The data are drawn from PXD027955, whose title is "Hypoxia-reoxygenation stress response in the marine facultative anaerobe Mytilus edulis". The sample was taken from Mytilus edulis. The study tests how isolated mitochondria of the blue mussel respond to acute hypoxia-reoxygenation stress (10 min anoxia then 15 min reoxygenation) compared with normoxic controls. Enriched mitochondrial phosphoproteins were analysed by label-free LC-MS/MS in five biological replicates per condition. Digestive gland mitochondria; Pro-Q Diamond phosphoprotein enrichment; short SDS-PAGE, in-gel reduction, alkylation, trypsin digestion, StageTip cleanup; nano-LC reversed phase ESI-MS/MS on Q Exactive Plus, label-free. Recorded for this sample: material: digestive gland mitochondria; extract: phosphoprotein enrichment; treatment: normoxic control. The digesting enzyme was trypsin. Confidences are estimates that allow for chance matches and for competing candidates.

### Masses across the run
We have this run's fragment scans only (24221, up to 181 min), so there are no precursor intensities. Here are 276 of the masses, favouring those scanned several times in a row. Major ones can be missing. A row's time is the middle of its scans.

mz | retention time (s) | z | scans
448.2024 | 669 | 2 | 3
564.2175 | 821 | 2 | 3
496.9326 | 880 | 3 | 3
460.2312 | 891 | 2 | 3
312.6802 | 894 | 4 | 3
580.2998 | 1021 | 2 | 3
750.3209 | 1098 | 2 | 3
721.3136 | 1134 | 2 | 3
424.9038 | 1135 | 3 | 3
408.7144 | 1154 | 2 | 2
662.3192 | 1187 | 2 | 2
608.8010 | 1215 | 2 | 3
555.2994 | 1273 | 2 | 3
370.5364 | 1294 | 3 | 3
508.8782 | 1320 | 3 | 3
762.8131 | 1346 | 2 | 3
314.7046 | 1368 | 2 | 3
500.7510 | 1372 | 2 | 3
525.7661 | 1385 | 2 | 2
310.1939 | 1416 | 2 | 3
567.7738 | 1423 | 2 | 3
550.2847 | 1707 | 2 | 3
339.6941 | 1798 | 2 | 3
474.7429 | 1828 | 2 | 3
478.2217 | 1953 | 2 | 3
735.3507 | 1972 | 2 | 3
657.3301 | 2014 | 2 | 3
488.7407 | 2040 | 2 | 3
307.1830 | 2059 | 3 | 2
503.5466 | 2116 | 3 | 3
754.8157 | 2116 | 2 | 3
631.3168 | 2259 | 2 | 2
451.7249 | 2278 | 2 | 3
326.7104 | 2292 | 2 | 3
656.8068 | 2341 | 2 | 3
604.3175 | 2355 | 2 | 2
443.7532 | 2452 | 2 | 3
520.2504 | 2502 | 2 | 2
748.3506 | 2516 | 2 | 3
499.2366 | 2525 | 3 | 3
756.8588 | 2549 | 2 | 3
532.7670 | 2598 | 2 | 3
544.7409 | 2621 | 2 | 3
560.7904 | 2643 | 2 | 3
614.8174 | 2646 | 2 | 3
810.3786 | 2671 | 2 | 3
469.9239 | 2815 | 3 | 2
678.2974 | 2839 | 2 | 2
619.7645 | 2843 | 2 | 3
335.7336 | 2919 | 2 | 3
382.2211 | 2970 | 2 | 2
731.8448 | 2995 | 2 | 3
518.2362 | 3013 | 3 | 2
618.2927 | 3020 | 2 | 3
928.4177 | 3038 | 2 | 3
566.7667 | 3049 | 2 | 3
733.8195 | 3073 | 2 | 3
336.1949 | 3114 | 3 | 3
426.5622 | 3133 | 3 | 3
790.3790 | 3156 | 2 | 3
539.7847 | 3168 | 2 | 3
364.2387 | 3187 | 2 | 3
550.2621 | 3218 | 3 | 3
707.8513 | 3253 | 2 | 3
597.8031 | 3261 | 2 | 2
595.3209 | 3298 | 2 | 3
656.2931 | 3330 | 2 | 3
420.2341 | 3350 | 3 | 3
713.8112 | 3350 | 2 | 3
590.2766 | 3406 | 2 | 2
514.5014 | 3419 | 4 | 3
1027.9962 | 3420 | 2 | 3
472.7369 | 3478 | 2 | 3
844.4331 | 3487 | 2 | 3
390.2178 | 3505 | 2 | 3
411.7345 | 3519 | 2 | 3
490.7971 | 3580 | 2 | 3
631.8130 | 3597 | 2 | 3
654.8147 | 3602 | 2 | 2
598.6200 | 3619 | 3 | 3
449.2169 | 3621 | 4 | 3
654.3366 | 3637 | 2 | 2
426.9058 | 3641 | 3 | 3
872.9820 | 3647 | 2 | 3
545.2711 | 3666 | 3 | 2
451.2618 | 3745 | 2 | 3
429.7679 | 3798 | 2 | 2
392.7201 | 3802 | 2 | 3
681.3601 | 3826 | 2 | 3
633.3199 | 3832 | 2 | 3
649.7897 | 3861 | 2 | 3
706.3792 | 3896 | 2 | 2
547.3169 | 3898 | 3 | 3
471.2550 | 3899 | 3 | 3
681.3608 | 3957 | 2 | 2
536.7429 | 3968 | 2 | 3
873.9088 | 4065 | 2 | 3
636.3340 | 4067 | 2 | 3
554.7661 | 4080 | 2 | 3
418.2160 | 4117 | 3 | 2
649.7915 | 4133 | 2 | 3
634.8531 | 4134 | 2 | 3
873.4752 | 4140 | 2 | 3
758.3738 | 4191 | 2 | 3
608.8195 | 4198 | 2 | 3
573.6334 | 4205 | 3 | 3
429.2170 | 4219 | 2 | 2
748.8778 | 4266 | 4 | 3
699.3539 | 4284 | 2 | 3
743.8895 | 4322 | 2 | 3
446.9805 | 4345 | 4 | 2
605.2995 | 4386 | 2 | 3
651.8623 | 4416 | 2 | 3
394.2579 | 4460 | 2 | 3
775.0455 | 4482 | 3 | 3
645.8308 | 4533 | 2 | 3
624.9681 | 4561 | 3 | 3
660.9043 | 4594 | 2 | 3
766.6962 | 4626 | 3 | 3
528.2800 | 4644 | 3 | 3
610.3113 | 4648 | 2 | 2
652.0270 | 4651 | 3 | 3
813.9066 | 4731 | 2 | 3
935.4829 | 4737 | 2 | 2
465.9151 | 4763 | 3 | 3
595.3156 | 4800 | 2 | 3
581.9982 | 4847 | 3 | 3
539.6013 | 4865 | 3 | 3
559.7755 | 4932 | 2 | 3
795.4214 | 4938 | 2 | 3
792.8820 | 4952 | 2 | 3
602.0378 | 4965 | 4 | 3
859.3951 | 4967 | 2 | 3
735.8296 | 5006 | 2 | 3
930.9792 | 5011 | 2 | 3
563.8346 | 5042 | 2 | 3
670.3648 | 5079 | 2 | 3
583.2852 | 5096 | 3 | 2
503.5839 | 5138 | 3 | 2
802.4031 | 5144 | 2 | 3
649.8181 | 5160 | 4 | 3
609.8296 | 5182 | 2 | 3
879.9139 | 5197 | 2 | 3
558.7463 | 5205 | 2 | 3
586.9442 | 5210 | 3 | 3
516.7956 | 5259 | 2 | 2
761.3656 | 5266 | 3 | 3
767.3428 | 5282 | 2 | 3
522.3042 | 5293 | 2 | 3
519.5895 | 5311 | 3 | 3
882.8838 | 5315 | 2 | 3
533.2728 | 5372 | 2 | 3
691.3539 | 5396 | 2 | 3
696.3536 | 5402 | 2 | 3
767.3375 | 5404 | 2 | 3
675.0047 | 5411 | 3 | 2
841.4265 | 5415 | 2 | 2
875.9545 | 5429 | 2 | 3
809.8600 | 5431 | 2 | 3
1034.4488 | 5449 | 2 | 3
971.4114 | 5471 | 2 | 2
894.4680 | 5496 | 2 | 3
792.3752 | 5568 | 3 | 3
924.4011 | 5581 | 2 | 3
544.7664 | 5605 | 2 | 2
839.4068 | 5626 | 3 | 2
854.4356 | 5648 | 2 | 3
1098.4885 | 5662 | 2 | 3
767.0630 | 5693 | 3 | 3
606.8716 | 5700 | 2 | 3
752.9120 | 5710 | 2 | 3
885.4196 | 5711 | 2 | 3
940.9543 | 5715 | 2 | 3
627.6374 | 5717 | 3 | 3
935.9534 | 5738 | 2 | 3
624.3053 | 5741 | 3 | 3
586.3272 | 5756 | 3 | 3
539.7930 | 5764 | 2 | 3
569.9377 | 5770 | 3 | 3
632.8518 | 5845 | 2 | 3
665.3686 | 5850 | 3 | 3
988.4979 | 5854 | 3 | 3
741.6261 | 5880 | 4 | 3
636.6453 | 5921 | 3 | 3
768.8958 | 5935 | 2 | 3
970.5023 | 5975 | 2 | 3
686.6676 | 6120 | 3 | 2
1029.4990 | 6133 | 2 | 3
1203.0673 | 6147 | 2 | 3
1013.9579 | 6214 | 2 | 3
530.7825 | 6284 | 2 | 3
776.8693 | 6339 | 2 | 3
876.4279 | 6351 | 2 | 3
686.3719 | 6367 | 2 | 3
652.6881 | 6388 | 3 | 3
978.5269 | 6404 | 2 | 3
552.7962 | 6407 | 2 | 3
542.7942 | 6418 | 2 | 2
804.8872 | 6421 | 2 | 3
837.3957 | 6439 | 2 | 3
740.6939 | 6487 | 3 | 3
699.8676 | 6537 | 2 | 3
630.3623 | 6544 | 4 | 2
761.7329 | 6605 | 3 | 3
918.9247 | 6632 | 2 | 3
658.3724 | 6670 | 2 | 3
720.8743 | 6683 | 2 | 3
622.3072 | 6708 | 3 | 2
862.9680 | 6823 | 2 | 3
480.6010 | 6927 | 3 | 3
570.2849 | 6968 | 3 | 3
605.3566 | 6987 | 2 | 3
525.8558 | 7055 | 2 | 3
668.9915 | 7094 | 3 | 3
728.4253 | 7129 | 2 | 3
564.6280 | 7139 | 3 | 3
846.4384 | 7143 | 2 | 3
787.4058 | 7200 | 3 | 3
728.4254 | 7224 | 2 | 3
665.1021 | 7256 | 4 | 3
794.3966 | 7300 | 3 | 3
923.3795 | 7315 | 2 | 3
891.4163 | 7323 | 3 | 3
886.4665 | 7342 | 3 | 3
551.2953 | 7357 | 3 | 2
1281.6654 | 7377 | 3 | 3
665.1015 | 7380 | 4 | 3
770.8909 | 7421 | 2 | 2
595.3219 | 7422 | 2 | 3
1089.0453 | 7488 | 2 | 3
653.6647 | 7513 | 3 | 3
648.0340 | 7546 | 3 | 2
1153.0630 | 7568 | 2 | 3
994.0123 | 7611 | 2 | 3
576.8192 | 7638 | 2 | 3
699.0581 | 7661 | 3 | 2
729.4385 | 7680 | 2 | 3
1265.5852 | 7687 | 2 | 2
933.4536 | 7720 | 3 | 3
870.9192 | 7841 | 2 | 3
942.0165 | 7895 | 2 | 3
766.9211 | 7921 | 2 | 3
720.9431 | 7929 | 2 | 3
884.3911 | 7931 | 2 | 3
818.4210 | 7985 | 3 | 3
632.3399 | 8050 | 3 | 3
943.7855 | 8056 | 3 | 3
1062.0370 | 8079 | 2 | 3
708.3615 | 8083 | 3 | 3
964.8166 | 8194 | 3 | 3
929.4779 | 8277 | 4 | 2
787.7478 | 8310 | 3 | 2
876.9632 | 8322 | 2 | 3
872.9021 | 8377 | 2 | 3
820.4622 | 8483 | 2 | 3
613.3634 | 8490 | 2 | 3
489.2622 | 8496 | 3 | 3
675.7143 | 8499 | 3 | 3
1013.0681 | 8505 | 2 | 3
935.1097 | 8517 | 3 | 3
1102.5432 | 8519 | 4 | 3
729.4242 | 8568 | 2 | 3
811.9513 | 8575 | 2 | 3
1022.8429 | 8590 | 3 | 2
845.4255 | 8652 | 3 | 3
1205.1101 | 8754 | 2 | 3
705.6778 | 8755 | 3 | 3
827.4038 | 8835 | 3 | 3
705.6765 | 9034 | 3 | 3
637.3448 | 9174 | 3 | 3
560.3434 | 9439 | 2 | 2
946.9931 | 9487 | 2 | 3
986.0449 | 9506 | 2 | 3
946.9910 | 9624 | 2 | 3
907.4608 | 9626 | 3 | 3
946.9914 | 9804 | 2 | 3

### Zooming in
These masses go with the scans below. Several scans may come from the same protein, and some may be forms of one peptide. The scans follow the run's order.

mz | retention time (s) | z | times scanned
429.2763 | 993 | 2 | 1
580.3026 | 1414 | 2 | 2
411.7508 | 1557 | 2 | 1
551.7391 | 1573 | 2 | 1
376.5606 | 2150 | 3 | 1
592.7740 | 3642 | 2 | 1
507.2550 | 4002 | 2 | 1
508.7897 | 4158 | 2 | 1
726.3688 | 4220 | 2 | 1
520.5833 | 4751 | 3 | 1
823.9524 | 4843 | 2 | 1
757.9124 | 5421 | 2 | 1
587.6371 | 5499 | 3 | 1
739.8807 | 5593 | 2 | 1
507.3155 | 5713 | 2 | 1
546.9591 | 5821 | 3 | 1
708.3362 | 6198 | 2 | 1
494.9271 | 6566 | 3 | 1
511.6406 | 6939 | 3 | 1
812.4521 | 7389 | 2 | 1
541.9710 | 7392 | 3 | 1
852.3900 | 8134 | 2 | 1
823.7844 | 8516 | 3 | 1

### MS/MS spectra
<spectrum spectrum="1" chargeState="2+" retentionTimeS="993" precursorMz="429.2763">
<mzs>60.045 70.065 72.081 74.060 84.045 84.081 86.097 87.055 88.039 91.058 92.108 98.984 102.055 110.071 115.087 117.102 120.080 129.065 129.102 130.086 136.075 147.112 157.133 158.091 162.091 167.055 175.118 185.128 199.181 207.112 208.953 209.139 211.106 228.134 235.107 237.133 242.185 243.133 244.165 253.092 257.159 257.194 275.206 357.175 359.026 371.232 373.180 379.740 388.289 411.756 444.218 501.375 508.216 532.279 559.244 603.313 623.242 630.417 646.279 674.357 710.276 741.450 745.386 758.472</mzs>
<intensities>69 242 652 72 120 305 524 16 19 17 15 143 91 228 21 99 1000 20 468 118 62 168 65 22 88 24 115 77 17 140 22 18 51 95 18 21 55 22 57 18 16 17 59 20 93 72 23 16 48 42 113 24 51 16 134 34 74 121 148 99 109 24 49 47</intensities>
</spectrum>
Ions assigned: 147.112 y1, 275.206 y2, 388.289 y3, 501.375 y4, 630.417 y5, 758.472 y6, 379.740 y6^2, 228.134 b2, 357.175 b3, 129.102 y1-H2O, 130.086 y1-NH3, 257.194 y2-H2O, 741.450 y6-NH3, 371.232 y6-NH3^2, 211.106 b2-NH3, 72.081 V immonium, 84.045 E-H2O immonium, 84.081 K-NH3 immonium, 86.097 L/I immonium, 102.055 E immonium
Sequence: VQEILKK
How sure: 0.99
Source protein: Hypoxia up-regulated protein 1 (MEDL_67483, A0A8S3VM98)

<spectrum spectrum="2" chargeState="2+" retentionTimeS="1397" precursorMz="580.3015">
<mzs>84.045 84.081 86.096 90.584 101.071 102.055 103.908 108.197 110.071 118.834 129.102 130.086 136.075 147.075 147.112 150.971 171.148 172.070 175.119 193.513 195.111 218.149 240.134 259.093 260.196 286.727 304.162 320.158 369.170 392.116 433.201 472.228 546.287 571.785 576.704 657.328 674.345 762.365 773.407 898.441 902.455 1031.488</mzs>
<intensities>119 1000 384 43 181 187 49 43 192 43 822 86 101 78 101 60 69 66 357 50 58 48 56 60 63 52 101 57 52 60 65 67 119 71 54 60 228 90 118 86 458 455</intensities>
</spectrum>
Ions assigned: 175.119 y1, 304.162 y2, 433.201 y3, 546.287 y4, 674.345 y5, 773.407 y6, 902.455 y7, 1031.488 y8, 657.328 y5-NH3, 240.134 b2-H2O, 369.170 b3-H2O, 571.785 parent-NH3^2, 84.045 E-H2O immonium, 84.081 K-NH3 immonium, 86.096 L/I immonium, 101.071 Q immonium, 102.055 E immonium
Sequence: KEEVQIEER
How sure: 0.99
Source protein: NBR1 (MEDL_39668, A0A8S3T7U4)

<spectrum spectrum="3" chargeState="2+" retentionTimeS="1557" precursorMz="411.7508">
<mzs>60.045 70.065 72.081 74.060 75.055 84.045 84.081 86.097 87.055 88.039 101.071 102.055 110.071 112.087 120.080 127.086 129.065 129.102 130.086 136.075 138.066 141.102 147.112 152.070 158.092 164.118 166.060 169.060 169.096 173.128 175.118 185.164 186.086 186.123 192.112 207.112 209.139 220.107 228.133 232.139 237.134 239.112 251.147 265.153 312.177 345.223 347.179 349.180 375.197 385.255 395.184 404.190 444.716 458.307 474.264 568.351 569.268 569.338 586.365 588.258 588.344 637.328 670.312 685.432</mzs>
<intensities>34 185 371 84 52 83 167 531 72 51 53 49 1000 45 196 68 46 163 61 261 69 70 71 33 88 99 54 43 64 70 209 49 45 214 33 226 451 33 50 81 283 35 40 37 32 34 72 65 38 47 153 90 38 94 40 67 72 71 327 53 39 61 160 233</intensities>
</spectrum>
Ions assigned: 175.118 y1, 232.139 y2, 345.223 y3, 458.307 y4, 586.365 y5, 685.432 y6, 237.134 b2, 158.092 y1-NH3, 569.338 y5-NH3, 347.179 b3-H2O, 209.139 a2, 228.133 int VQ, 72.081 V immonium, 84.045 Q-NH3 immonium, 86.097 L/I immonium, 101.071 Q immonium, 110.071 H immonium, 112.087 R-NH3 immonium
Sequence: HVQILGR
How sure: 0.99
Source protein: CYFIP (MEDL_13095, A0A8S3QUP6)

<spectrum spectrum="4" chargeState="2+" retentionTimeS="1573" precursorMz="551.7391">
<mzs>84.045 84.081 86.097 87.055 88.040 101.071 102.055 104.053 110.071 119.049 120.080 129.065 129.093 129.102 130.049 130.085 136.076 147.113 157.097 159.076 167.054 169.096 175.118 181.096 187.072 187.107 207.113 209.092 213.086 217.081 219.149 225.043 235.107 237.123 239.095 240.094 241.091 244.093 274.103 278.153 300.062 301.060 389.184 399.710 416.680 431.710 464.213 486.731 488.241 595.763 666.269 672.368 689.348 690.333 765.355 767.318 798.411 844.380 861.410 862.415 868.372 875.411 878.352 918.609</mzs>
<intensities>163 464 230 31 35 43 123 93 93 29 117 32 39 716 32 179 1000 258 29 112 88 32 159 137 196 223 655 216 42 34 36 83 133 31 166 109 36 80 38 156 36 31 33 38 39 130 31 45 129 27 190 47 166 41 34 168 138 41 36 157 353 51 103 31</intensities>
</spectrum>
Ions assigned: 147.113 y1, 278.153 y2, 464.213 y4, 666.269 y6, 767.318 y7, 868.372 y8, 235.107 b2, 129.102 y1-H2O, 130.085 y1-NH3, 389.184 y3-H2O, 207.113 a2, 274.103 int SGE, 84.045 E-H2O immonium, 84.081 K-NH3 immonium, 88.040 D immonium, 102.055 E immonium, 104.053 M immonium, 136.076 Y immonium
Sequence: AYTTDSGEMK
How sure: 0.99
Source protein: TRPA1 (MEDL_34026, A0A8S3SII9)

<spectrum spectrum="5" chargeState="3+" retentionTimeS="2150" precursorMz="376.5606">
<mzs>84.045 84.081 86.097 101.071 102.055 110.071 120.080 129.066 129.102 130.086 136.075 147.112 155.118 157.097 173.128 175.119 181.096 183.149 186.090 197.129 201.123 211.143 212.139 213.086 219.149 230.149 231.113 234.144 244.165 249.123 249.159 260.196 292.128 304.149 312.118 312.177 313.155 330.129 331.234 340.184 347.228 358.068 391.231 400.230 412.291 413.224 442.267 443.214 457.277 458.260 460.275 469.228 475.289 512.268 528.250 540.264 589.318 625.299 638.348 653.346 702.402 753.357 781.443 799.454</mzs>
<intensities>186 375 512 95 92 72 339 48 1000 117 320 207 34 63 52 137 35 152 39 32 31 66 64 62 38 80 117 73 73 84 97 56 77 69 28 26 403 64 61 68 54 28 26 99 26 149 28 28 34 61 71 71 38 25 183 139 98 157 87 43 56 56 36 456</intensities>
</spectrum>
Ions assigned: 147.112 y1, 260.196 y2, 331.234 y3, 460.275 y4, 589.318 y5, 702.402 y6, 799.454 y7, 400.230 y7^2, 201.123 b2, 129.102 y1-H2O, 130.086 y1-NH3, 442.267 y4-H2O, 781.443 y7-H2O, 173.128 a2, 312.118 int EEA-H2O, 330.129 int EEA, 340.184 int PIE, 443.214 int IEEA, 469.228 int PIEE, 540.264 int PIEEA, 653.346 int PIEEAL, 84.045 E-H2O immonium, 84.081 K-NH3 immonium, 86.097 L/I immonium, 102.055 E immonium
Sequence: VTKPIEEALK
How sure: 0.99
Source protein: Hypoxia up-regulated protein 1 (MEDL_67483, A0A8S3VM98)

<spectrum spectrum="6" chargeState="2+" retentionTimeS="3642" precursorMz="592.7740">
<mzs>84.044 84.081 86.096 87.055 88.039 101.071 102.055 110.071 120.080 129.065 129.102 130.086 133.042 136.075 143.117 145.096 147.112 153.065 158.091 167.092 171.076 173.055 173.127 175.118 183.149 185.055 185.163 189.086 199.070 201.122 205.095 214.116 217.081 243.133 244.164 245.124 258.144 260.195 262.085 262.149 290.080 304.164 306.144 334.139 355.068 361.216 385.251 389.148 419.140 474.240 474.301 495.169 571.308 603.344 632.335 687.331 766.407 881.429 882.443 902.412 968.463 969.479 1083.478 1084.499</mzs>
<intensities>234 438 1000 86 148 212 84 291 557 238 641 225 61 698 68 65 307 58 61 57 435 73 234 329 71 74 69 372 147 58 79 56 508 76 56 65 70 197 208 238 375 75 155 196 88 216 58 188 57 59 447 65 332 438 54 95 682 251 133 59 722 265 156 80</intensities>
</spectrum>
Ions assigned: nothing assigned
Sequence: not identified

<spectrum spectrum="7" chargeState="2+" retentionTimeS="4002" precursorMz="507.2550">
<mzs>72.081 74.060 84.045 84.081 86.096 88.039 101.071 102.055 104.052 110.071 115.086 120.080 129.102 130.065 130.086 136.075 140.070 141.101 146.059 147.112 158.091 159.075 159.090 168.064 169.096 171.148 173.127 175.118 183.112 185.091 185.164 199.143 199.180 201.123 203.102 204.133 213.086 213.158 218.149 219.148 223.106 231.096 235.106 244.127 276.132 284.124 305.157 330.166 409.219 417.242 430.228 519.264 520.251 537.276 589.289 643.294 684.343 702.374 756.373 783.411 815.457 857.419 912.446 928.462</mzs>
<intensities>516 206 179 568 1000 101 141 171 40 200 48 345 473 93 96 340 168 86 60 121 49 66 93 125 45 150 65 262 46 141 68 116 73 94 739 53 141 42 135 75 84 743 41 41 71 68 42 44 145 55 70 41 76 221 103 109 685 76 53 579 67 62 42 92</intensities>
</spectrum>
Ions assigned: 175.118 y1, 409.219 y3, 537.276 y4, 684.343 y5, 783.411 y6, 912.446 y7, 231.096 b2, 330.166 b3, 158.091 y1-NH3, 305.157 y2-NH3, 519.264 y4-H2O, 520.251 y4-NH3, 213.086 b2-H2O, 74.060 a1, 203.102 a2, 235.106 int SF, 276.132 int FQ, 72.081 V immonium, 84.045 E-H2O immonium, 101.071 Q immonium, 102.055 E immonium, 120.080 F immonium
Sequence: TEVFQSFR
How sure: 0.99
Source protein: CYFIP (MEDL_13095, A0A8S3QUP6)

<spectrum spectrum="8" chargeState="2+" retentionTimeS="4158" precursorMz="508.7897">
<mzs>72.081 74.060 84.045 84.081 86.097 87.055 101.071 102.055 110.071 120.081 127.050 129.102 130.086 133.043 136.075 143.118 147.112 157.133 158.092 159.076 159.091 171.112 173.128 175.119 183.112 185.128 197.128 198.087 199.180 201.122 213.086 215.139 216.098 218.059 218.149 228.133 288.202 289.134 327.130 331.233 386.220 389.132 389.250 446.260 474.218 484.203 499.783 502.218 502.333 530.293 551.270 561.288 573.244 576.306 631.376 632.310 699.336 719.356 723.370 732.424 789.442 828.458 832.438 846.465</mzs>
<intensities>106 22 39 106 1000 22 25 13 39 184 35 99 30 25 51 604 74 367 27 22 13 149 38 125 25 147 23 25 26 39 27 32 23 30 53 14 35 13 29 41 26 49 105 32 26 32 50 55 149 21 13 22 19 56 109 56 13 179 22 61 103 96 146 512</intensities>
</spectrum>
Ions assigned: 175.119 y1, 288.202 y2, 389.250 y3, 502.333 y4, 631.376 y5, 732.424 y6, 789.442 y7, 846.465 y8, 171.112 b2, 228.133 b3, 158.092 y1-NH3, 386.220 y7-H2O^2, 828.458 y8-H2O, 143.118 a2, 499.783 parent-H2O^2, 159.076 int GT, 197.128 int IT-H2O, 198.087 int GGT-H2O, 215.139 int IT, 216.098 int GGT, 74.060 T immonium, 84.045 E-H2O immonium, 86.097 L/I immonium, 102.055 E immonium
Sequence: GLGGTEITLR
How sure: 0.99
Source protein: Hypoxia up-regulated protein 1 (MEDL_67483, A0A8S3VM98)

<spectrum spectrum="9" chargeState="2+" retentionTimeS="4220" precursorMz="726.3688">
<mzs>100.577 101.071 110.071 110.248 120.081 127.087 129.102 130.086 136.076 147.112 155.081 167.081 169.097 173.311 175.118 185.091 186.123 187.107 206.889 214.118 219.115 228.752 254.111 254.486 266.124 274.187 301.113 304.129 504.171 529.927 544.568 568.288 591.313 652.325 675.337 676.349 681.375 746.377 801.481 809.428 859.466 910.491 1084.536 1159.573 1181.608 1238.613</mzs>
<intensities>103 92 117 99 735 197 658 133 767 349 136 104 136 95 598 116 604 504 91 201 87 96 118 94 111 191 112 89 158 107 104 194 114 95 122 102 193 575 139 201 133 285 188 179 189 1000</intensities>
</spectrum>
Ions assigned: 175.118 y1, 274.187 y2, 568.288 y4, 681.375 y5, 809.428 y6, 910.491 y7, 1084.536 y9, 1181.608 y10, 591.313 y10^2, 1238.613 y11, 214.118 b2, 254.111 b3-NH3, 186.123 a2, 127.087 int GP-CO, 155.081 int GP, 167.081 int PS-H2O, 185.091 int PS, 101.071 Q immonium, 136.076 Y immonium
Sequence: NVGPSSTQLYMVR
How sure: 0.99
Source protein: CYFIP (MEDL_13095, A0A8S3QUP6)

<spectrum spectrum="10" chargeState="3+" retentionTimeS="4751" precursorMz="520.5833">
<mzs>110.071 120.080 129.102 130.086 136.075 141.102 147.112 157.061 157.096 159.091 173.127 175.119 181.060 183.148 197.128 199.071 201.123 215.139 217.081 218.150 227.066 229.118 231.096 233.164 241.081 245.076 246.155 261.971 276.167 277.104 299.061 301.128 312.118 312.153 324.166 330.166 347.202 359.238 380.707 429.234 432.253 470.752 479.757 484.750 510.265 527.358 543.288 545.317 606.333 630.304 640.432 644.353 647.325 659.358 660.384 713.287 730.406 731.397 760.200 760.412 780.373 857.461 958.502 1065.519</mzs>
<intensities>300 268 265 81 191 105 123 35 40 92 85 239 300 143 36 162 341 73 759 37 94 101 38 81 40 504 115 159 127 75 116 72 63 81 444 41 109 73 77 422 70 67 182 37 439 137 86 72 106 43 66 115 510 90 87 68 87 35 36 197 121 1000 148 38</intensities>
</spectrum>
Ions assigned: 175.119 y1, 246.155 y2, 347.202 y3, 510.265 y4, 647.325 y5, 324.166 y5^2, 760.412 y6, 380.707 y6^2, 857.461 y7, 429.234 y7^2, 958.502 y8, 479.757 y8^2, 245.076 b2, 470.752 y8-H2O^2, 227.066 b2-H2O, 217.081 a2, 780.373 parent^2, 197.128 int LT-H2O, 201.123 int DL-CO, 215.139 int LT, 229.118 int DL, 301.128 int HY, 312.153 int DLT-H2O, 330.166 int DLT, 110.071 H immonium, 136.075 Y immonium
Sequence: DEEDLTPLHYTAR
How sure: 0.99
Source protein: TRPA1 (MEDL_34026, A0A8S3SII9)

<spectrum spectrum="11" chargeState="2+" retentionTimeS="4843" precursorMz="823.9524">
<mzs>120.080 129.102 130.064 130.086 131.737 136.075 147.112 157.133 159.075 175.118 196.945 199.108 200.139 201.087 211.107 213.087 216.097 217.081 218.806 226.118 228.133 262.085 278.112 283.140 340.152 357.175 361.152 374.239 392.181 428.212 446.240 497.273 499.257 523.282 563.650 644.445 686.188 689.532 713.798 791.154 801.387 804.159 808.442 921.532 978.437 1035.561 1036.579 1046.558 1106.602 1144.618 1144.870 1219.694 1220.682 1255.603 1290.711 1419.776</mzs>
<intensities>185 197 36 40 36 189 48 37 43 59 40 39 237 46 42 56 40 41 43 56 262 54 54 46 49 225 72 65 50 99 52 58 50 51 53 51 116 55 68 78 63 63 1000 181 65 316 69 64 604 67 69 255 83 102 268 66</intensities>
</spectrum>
Ions assigned: 175.118 y1, 808.442 y7, 921.532 y8, 1035.561 y9, 1106.602 y10, 1219.694 y11, 1290.711 y12, 1419.776 y13, 228.133 b2, 357.175 b3, 428.212 b4, 211.107 b2-NH3, 340.152 b3-NH3, 523.282 b5-H2O, 200.139 a2, 159.075 int SA, 201.087 int EA, 216.097 int QS
Sequence: NLEALANIPIHQSAR
How sure: 0.99
Source protein: TRPA1 (MEDL_34026, A0A8S3SII9)

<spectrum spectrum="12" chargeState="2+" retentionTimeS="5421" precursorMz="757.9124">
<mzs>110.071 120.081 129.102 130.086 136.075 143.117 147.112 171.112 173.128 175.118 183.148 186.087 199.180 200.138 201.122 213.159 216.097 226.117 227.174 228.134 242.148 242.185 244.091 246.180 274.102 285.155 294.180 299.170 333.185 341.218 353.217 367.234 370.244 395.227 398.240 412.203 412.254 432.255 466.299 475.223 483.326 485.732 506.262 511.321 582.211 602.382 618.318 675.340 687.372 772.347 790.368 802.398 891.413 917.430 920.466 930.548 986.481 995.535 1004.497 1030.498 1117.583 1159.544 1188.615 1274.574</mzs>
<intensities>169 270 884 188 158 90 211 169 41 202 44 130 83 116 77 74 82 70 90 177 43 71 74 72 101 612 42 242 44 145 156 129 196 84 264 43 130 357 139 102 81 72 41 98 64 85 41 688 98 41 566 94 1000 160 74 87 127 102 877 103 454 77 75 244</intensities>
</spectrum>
Ions assigned: 175.118 y1, 333.185 y3, 432.255 y4, 618.318 y6, 675.340 y7, 790.368 y8, 891.413 y9, 1004.497 y10, 1117.583 y11, 171.112 b2, 285.155 b3, 398.240 b4, 511.321 b5, 986.481 y10-H2O, 143.117 a2, 370.244 a4, 483.326 a5, 186.087 int AN, 199.180 int LL-CO, 200.138 int NL-CO, 227.174 int LL, 228.134 int NL, 244.091 int N[Deamidated]GA, 274.102 int TN[Deamidated]G, 299.170 int ANL, 341.218 int NLL, 412.254 int ANLL
Sequence: VANLLLTN[Deamidated]GADVSAR
How sure: 0.99
Source protein: TRPA1 (MEDL_34026, A0A8S3SII9)

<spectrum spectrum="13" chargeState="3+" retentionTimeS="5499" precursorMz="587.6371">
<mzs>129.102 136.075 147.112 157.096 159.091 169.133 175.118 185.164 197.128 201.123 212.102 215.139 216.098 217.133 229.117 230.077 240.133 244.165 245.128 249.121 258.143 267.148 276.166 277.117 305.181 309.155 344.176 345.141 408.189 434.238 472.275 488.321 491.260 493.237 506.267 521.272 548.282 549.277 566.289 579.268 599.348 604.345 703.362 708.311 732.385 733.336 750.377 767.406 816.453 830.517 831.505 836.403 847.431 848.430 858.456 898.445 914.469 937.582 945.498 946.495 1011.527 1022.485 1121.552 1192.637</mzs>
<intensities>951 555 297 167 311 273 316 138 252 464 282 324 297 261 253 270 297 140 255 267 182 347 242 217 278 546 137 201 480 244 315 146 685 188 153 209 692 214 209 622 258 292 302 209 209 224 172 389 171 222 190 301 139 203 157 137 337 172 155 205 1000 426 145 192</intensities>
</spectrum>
Ions assigned: 147.112 y1, 305.181 y3, 491.260 y4, 604.345 y5, 767.406 y6, 914.469 y7, 1011.527 y8, 506.267 y8^2, 258.143 b2, 566.289 b5, 750.377 b7, 847.431 b8, 129.102 y1-H2O, 240.133 b2-H2O, 434.238 b4-H2O, 548.282 b5-H2O, 309.155 int PPN, 408.189 int PFY, 493.237 int PPNPS, 521.272 int PFYI, 136.075 Y immonium, 159.091 W immonium
Sequence: EKPPNPSPFYIWGTK
How sure: 0.99
Source protein: CYFIP (MEDL_13095, A0A8S3QUP6)

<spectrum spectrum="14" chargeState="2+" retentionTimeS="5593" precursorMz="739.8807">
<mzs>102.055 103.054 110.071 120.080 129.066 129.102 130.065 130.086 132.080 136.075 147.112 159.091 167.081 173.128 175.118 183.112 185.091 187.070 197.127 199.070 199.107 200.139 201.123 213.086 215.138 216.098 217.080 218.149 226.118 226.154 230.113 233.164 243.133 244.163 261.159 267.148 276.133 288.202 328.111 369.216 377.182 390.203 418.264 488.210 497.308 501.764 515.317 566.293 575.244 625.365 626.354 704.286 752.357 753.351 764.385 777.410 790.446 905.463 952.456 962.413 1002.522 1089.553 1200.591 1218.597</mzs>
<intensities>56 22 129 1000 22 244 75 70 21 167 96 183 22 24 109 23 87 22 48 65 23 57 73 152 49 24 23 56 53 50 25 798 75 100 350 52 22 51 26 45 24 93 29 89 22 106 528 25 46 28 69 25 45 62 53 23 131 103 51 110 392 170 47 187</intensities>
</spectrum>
Ions assigned: 147.112 y1, 218.149 y2, 418.264 y4, 515.317 y5, 790.446 y7, 905.463 y8, 1002.522 y9, 501.764 y9^2, 1089.553 y10, 1218.597 y11, 261.159 b2, 390.203 b3, 129.102 y1-H2O, 130.086 y1-NH3, 200.139 y2-H2O, 201.123 y2-NH3, 497.308 y5-H2O, 625.365 y6-H2O, 626.354 y6-NH3, 1200.591 y11-H2O, 233.164 a2, 167.081 int SP-H2O, 185.091 int SP, 199.070 int ES-H2O, 213.086 int PD, 215.138 int LE-CO, 217.080 int ES, 226.118 int QP, 243.133 int LE, 276.133 int FQ, 488.210 int PDFQ, 102.055 E immonium, 120.080 F immonium
Sequence: FLESPDFQPSLAK
How sure: 0.99
Source protein: Serine/threonine protein phosphatase 2A regulatory subunit (MEDL_34113, A0A8S3SV87)

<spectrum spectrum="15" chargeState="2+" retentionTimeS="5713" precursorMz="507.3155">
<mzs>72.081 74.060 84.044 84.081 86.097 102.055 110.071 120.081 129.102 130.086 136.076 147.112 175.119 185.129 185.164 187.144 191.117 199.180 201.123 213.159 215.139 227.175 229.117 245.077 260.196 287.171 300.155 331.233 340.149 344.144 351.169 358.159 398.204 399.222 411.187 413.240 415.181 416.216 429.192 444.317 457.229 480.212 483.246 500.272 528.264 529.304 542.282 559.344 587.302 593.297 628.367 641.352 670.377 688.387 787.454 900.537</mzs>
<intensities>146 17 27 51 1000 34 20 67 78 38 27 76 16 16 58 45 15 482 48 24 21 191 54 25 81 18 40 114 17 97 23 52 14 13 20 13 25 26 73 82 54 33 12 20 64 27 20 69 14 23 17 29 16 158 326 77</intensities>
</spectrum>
Ions assigned: 147.112 y1, 260.196 y2, 331.233 y3, 444.317 y4, 559.344 y5, 688.387 y6, 787.454 y7, 900.537 y8, 227.175 b2, 129.102 y1-H2O, 130.086 y1-NH3, 670.377 y6-H2O, 199.180 a2, 185.129 int IA, 185.164 int LV-CO, 201.123 int VE-CO, 213.159 int LV, 229.117 int VE, 245.077 int ED, 300.155 int DIA, 340.149 int EDI-H2O, 344.144 int VED, 358.159 int EDI, 413.240 int DIAL, 457.229 int LVED, 72.081 V immonium, 84.044 E-H2O immonium, 84.081 K-NH3 immonium, 86.097 L/I immonium, 102.055 E immonium
Sequence: LLVEDIALK
How sure: 0.99
Source protein: Hypoxia up-regulated protein 1 (MEDL_67483, A0A8S3VM98)

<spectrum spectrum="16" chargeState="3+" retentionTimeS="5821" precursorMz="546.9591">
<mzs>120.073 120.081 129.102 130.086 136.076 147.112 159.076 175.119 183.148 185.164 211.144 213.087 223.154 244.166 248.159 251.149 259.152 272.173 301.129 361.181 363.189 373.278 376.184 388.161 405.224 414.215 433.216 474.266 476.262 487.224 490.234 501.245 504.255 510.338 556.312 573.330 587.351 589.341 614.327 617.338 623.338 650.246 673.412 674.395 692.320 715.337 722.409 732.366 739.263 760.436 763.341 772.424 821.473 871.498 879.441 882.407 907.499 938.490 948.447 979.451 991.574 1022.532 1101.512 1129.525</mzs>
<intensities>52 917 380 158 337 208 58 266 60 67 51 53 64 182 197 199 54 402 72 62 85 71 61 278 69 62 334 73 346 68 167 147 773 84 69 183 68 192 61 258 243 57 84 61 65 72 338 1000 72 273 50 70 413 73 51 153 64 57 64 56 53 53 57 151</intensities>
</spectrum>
Ions assigned: 147.112 y1, 373.278 y3, 510.338 y4, 673.412 y5, 760.436 y6, 907.499 y7, 1022.532 y8, 433.216 b3, 504.255 b4, 617.338 b5, 732.366 b6, 879.441 b7, 1129.525 b9, 129.102 y1-H2O, 130.086 y1-NH3, 487.224 b4-NH3, 715.337 b6-NH3, 948.447 b8-H2O, 405.224 a3, 476.262 a4, 589.341 a5, 223.154 int HI-CO, 251.149 int HI, 301.129 int YH, 376.184 int LDF, 388.161 int SYH, 414.215 int YHI, 501.245 int SYHI, 120.081 F immonium, 136.076 Y immonium
Sequence: RFEALDFSYHILK
How sure: 0.99
Source protein: CYFIP (MEDL_13095, A0A8S3QUP6)

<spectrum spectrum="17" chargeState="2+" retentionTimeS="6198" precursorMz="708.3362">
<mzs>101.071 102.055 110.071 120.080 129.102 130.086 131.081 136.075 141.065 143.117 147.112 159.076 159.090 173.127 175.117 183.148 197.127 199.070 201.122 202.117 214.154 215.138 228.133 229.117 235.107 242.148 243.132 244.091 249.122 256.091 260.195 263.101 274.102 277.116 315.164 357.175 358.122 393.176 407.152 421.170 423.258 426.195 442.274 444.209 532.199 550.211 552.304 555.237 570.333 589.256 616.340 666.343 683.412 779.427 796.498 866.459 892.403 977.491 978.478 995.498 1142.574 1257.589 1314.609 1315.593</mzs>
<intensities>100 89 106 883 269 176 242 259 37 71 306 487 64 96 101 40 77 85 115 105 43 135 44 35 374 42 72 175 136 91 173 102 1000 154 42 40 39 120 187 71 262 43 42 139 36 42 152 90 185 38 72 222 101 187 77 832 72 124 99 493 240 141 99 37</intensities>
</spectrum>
Ions assigned: 147.112 y1, 260.195 y2, 423.258 y3, 552.304 y4, 666.343 y5, 779.427 y6, 866.459 y7, 995.498 y8, 1142.574 y9, 1257.589 y10, 1314.609 y11, 159.076 b2, 274.102 b3, 421.170 b4, 550.211 b5, 129.102 y1-H2O, 130.086 y1-NH3, 977.491 y8-H2O, 978.478 y8-NH3, 141.065 b2-H2O, 256.091 b3-H2O, 532.199 b5-H2O, 131.081 a2, 393.176 a4, 173.127 int SL-CO, 201.122 int SL, 228.133 int LN, 235.107 int DF-CO, 244.091 int NE, 249.122 int FE-CO, 263.101 int DF, 277.116 int FE, 315.164 int SLN, 357.175 int LNE, 407.152 int NEY, 444.209 int ESLN, 102.055 E immonium, 120.080 F immonium, 136.075 Y immonium
Sequence: TGDFESLNEYLK
How sure: 0.99
Source protein: TRPA1 (MEDL_34026, A0A8S3SII9)

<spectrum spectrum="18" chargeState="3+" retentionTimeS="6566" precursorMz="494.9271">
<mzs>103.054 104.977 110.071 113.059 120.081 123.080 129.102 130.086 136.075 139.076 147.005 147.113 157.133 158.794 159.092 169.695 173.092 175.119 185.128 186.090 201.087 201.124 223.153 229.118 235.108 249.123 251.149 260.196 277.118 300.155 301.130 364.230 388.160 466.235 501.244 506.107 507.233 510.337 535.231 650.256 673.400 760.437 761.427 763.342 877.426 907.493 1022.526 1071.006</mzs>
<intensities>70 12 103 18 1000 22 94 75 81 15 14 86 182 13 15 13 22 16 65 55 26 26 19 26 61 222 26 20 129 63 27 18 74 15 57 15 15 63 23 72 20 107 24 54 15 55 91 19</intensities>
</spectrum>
Compared with scan 16, this peptide measures about 156.10 Da lighter. Shared peaks include scan 16's y1, y4, y5, y6, y7 and y8. Shifted by that mass: scan 16's b3 to 277.118 (b2 here).
Ions assigned: 147.113 y1, 260.196 y2, 510.337 y4, 673.400 y5, 760.437 y6, 907.493 y7, 1022.526 y8, 277.118 b2, 129.102 y1-H2O, 130.086 y1-NH3, 249.123 a2, 157.133 int AL-CO, 173.092 int EA-CO, 185.128 int AL, 201.087 int EA, 201.124 int LD-CO, 223.153 int HI-CO, 229.118 int LD, 235.108 int FS, 251.149 int HI, 300.155 int ALD, 301.130 int YH, 364.230 int HIL, 388.160 int SYH, 501.244 int SYHI, 535.231 int FSYH, 110.071 H immonium, 120.081 F immonium, 136.075 Y immonium
Sequence: FEALDFSYHILK
How sure: 0.99
Source protein: CYFIP (MEDL_13095, A0A8S3QUP6)

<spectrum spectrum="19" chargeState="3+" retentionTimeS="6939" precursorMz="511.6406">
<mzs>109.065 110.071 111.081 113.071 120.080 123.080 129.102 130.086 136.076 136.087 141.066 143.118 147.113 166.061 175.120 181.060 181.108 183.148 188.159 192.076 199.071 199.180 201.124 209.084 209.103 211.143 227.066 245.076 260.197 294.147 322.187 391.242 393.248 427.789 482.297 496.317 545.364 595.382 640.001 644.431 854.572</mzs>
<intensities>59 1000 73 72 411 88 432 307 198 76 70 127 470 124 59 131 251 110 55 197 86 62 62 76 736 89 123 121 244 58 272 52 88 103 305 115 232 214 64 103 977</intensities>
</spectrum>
Ions assigned: 147.113 y1, 260.197 y2, 545.364 y5, 644.431 y6, 854.572 y8, 427.789 y8^2, 496.317 y9^2, 245.076 b2, 129.102 y1-H2O, 130.086 y1-NH3, 227.066 b2-H2O, 181.108 int AH-CO, 183.148 int PL-CO, 201.124 int VT, 209.103 int AH, 211.143 int PL, 322.187 int LAH, 482.297 int PLVTA, 595.382 int PLVTAL, 110.071 H immonium
Sequence: EDLLAHPLVTALLK
How sure: 0.99
Source protein: TRPA1 (MEDL_34026, A0A8S3SII9)

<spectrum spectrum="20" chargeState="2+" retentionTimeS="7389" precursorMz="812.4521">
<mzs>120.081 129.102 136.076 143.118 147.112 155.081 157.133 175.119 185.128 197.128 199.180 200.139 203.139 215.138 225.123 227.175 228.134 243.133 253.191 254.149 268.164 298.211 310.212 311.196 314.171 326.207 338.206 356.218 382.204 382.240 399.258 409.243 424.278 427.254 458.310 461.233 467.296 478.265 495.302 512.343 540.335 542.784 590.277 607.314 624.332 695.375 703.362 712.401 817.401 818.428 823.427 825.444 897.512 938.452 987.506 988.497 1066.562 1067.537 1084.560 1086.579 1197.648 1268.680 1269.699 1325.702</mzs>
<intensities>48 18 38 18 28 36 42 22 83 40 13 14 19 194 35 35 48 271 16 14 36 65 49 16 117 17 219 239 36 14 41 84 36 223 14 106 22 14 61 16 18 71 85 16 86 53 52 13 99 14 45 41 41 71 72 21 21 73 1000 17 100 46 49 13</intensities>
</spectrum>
Ions assigned: 147.112 y1, 461.233 y4, 590.277 y5, 703.362 y6, 817.401 y7, 987.506 y9, 1084.560 y10, 542.784 y10^2, 1197.648 y11, 1268.680 y12, 243.133 b2, 356.218 b3, 427.254 b4, 540.335 b5, 129.102 y1-H2O, 1067.537 y10-NH3, 225.123 b2-H2O, 338.206 b3-H2O, 409.243 b4-H2O, 215.138 a2, 399.258 a4, 512.343 a5, 155.081 int PG, 157.133 int LA-CO, 185.128 int LA, 199.180 int LL-CO, 200.139 int IN-CO, 227.175 int LL, 228.134 int IN, 268.164 int LPG, 298.211 int LLA, 314.171 int LEA, 382.204 int PGIN, 624.332 int PGINLE
Sequence: ELLALPGINLEAQDK
How sure: 0.99
Source protein: TRPA1 (MEDL_34026, A0A8S3SII9)

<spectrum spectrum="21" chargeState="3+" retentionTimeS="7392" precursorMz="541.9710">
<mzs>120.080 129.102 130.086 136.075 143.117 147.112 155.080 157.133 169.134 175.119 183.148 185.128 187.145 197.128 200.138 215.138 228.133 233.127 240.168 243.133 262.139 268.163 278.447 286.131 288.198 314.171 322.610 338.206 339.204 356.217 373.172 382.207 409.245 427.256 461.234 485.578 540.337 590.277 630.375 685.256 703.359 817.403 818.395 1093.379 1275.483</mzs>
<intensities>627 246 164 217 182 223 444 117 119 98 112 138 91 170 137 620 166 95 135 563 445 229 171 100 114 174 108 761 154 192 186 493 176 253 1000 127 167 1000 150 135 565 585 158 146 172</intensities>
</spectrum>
The same neutral mass as scan 20, in a different charge state and at about the same time. Recurring here: that scan's b3, b4, b5, y1, y4, y5, y6 and y7.
Ions assigned: 147.112 y1, 262.139 y2, 461.234 y4, 590.277 y5, 703.359 y6, 817.403 y7, 243.133 b2, 356.217 b3, 427.256 b4, 540.337 b5, 129.102 y1-H2O, 130.086 y1-NH3, 373.172 y3-NH3, 338.206 b3-H2O, 409.245 b4-H2O, 215.138 a2, 155.080 int PG, 157.133 int LA-CO, 185.128 int LA, 200.138 int IN-CO, 228.133 int IN, 268.163 int LPG, 314.171 int LEA, 339.204 int ALPG, 382.207 int PGIN
Sequence: ELLALPGINLEAQDK
How sure: 0.99
Source protein: TRPA1 (MEDL_34026, A0A8S3SII9)

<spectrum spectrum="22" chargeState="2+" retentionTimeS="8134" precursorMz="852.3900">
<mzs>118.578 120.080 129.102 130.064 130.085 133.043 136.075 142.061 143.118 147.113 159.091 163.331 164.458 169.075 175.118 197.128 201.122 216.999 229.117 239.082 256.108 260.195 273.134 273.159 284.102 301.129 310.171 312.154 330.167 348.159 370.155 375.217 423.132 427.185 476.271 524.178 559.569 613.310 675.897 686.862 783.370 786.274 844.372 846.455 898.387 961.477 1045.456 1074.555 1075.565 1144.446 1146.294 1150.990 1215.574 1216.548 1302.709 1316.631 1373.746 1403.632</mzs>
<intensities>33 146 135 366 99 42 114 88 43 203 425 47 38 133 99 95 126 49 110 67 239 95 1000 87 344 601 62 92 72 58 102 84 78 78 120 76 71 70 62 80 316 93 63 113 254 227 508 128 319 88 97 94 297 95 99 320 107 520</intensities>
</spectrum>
Ions assigned: 147.113 y1, 260.195 y2, 375.217 y3, 476.271 y4, 783.370 y6, 898.387 y7, 1045.456 y8, 1215.574 y10, 1316.631 y11, 1403.632 y12, 301.129 b2, 129.102 y1-H2O, 130.085 y1-NH3, 284.102 b2-NH3, 370.155 b3-H2O, 273.134 a2, 201.122 int DI-CO, 229.117 int DI, 312.154 int TDI-H2O, 330.167 int TDI, 423.132 int FDC[Carbamidomethyl], 524.178 int DC[Carbamidomethyl]FT, 120.080 F immonium, 133.043 C(cam) immonium, 159.091 W immonium
Sequence: NWSTGIFDC[Carbamidomethyl]FTDIK
How sure: 0.99
Source protein: Endonuclease/exonuclease/phosphatase domain-containing protein (MEDL_26019, A0A8S3RTP9)

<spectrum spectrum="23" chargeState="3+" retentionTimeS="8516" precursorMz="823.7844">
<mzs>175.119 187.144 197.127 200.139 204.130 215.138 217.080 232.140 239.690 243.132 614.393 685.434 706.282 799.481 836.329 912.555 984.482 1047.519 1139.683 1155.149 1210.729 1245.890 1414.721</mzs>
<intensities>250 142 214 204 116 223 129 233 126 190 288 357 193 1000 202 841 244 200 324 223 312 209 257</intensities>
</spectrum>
Ions assigned: 175.119 y1, 614.393 y5, 685.434 y6, 799.481 y7, 912.555 y8, 1139.683 y10, 1210.729 y11, 243.132 b2, 984.482 b9-H2O, 215.138 a2, 217.080 int TD
Sequence: ELTDESLTLQQANLLNAVIVQR at M+1
How sure: 0.90
Source protein: SHP1 (MEDL_49319, A0A8S3TZW6)

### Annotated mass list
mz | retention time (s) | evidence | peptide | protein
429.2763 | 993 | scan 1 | VQEILKK | Hypoxia up-regulated protein 1 (A0A8S3VM98)
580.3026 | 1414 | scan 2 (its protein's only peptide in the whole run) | KEEVQIEER | NBR1 (A0A8S3T7U4) (rests on one peptide)
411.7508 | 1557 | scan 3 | HVQILGR | CYFIP (A0A8S3QUP6)
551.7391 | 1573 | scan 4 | AYTTDSGEMK | TRPA1 (A0A8S3SII9)
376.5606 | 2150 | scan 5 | VTKPIEEALK | Hypoxia up-regulated protein 1 (A0A8S3VM98)
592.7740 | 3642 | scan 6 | unknown | -
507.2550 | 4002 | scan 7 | TEVFQSFR | CYFIP (A0A8S3QUP6)
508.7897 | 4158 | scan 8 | GLGGTEITLR | Hypoxia up-regulated protein 1 (A0A8S3VM98)
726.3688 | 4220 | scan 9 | NVGPSSTQLYMVR | CYFIP (A0A8S3QUP6)
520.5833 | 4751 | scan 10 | DEEDLTPLHYTAR | TRPA1 (A0A8S3SII9)
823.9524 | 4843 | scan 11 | NLEALANIPIHQSAR | TRPA1 (A0A8S3SII9)
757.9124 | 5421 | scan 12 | VANLLLTN[Deamidated]GADVSAR | TRPA1 (A0A8S3SII9)
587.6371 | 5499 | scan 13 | EKPPNPSPFYIWGTK | CYFIP (A0A8S3QUP6)
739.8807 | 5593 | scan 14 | FLESPDFQPSLAK | Serine/threonine protein phosphatase 2A regulatory subunit (A0A8S3SV87)
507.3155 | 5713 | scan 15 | LLVEDIALK | Hypoxia up-regulated protein 1 (A0A8S3VM98)
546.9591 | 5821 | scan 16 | RFEALDFSYHILK | CYFIP (A0A8S3QUP6)
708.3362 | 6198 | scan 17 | TGDFESLNEYLK | TRPA1 (A0A8S3SII9)
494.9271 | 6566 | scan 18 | FEALDFSYHILK | CYFIP (A0A8S3QUP6)
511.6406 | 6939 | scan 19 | EDLLAHPLVTALLK | TRPA1 (A0A8S3SII9)
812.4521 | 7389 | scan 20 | ELLALPGINLEAQDK | TRPA1 (A0A8S3SII9)
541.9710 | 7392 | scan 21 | ELLALPGINLEAQDK | TRPA1 (A0A8S3SII9)
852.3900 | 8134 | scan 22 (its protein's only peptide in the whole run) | NWSTGIFDC[Carbamidomethyl]FTDIK | Endonuclease/exonuclease/phosphatase domain-containing protein (A0A8S3RTP9) (rests on one peptide)
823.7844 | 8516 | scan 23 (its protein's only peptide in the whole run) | ELTDESLTLQQANLLNAVIVQR at M+1 | SHP1 (A0A8S3TZW6) (rests on one peptide)

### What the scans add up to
- Scans 1, 5, 8 and 15: 4 peptides of Hypoxia up-regulated protein 1 (MEDL_67483, A0A8S3VM98). These scans cover residues 235-244, 323-332, 356-362 and 793-801 of its 913 residues.
- Scans 3, 7, 9, 13, 16 and 18: 6 peptides of CYFIP (MEDL_13095, A0A8S3QUP6). These scans cover residues 943-955, 1088-1094, 1212-1226, 1325-1332 and 1516-1528 of its 1597 residues.
- Scans 4, 10, 11, 12, 17, 19, 20 and 21: 7 peptides of TRPA1 (MEDL_34026, A0A8S3SII9). These scans cover residues 125-151, 199-211, 290-304, 629-643, 833-842 and 856-869 of its 1102 residues.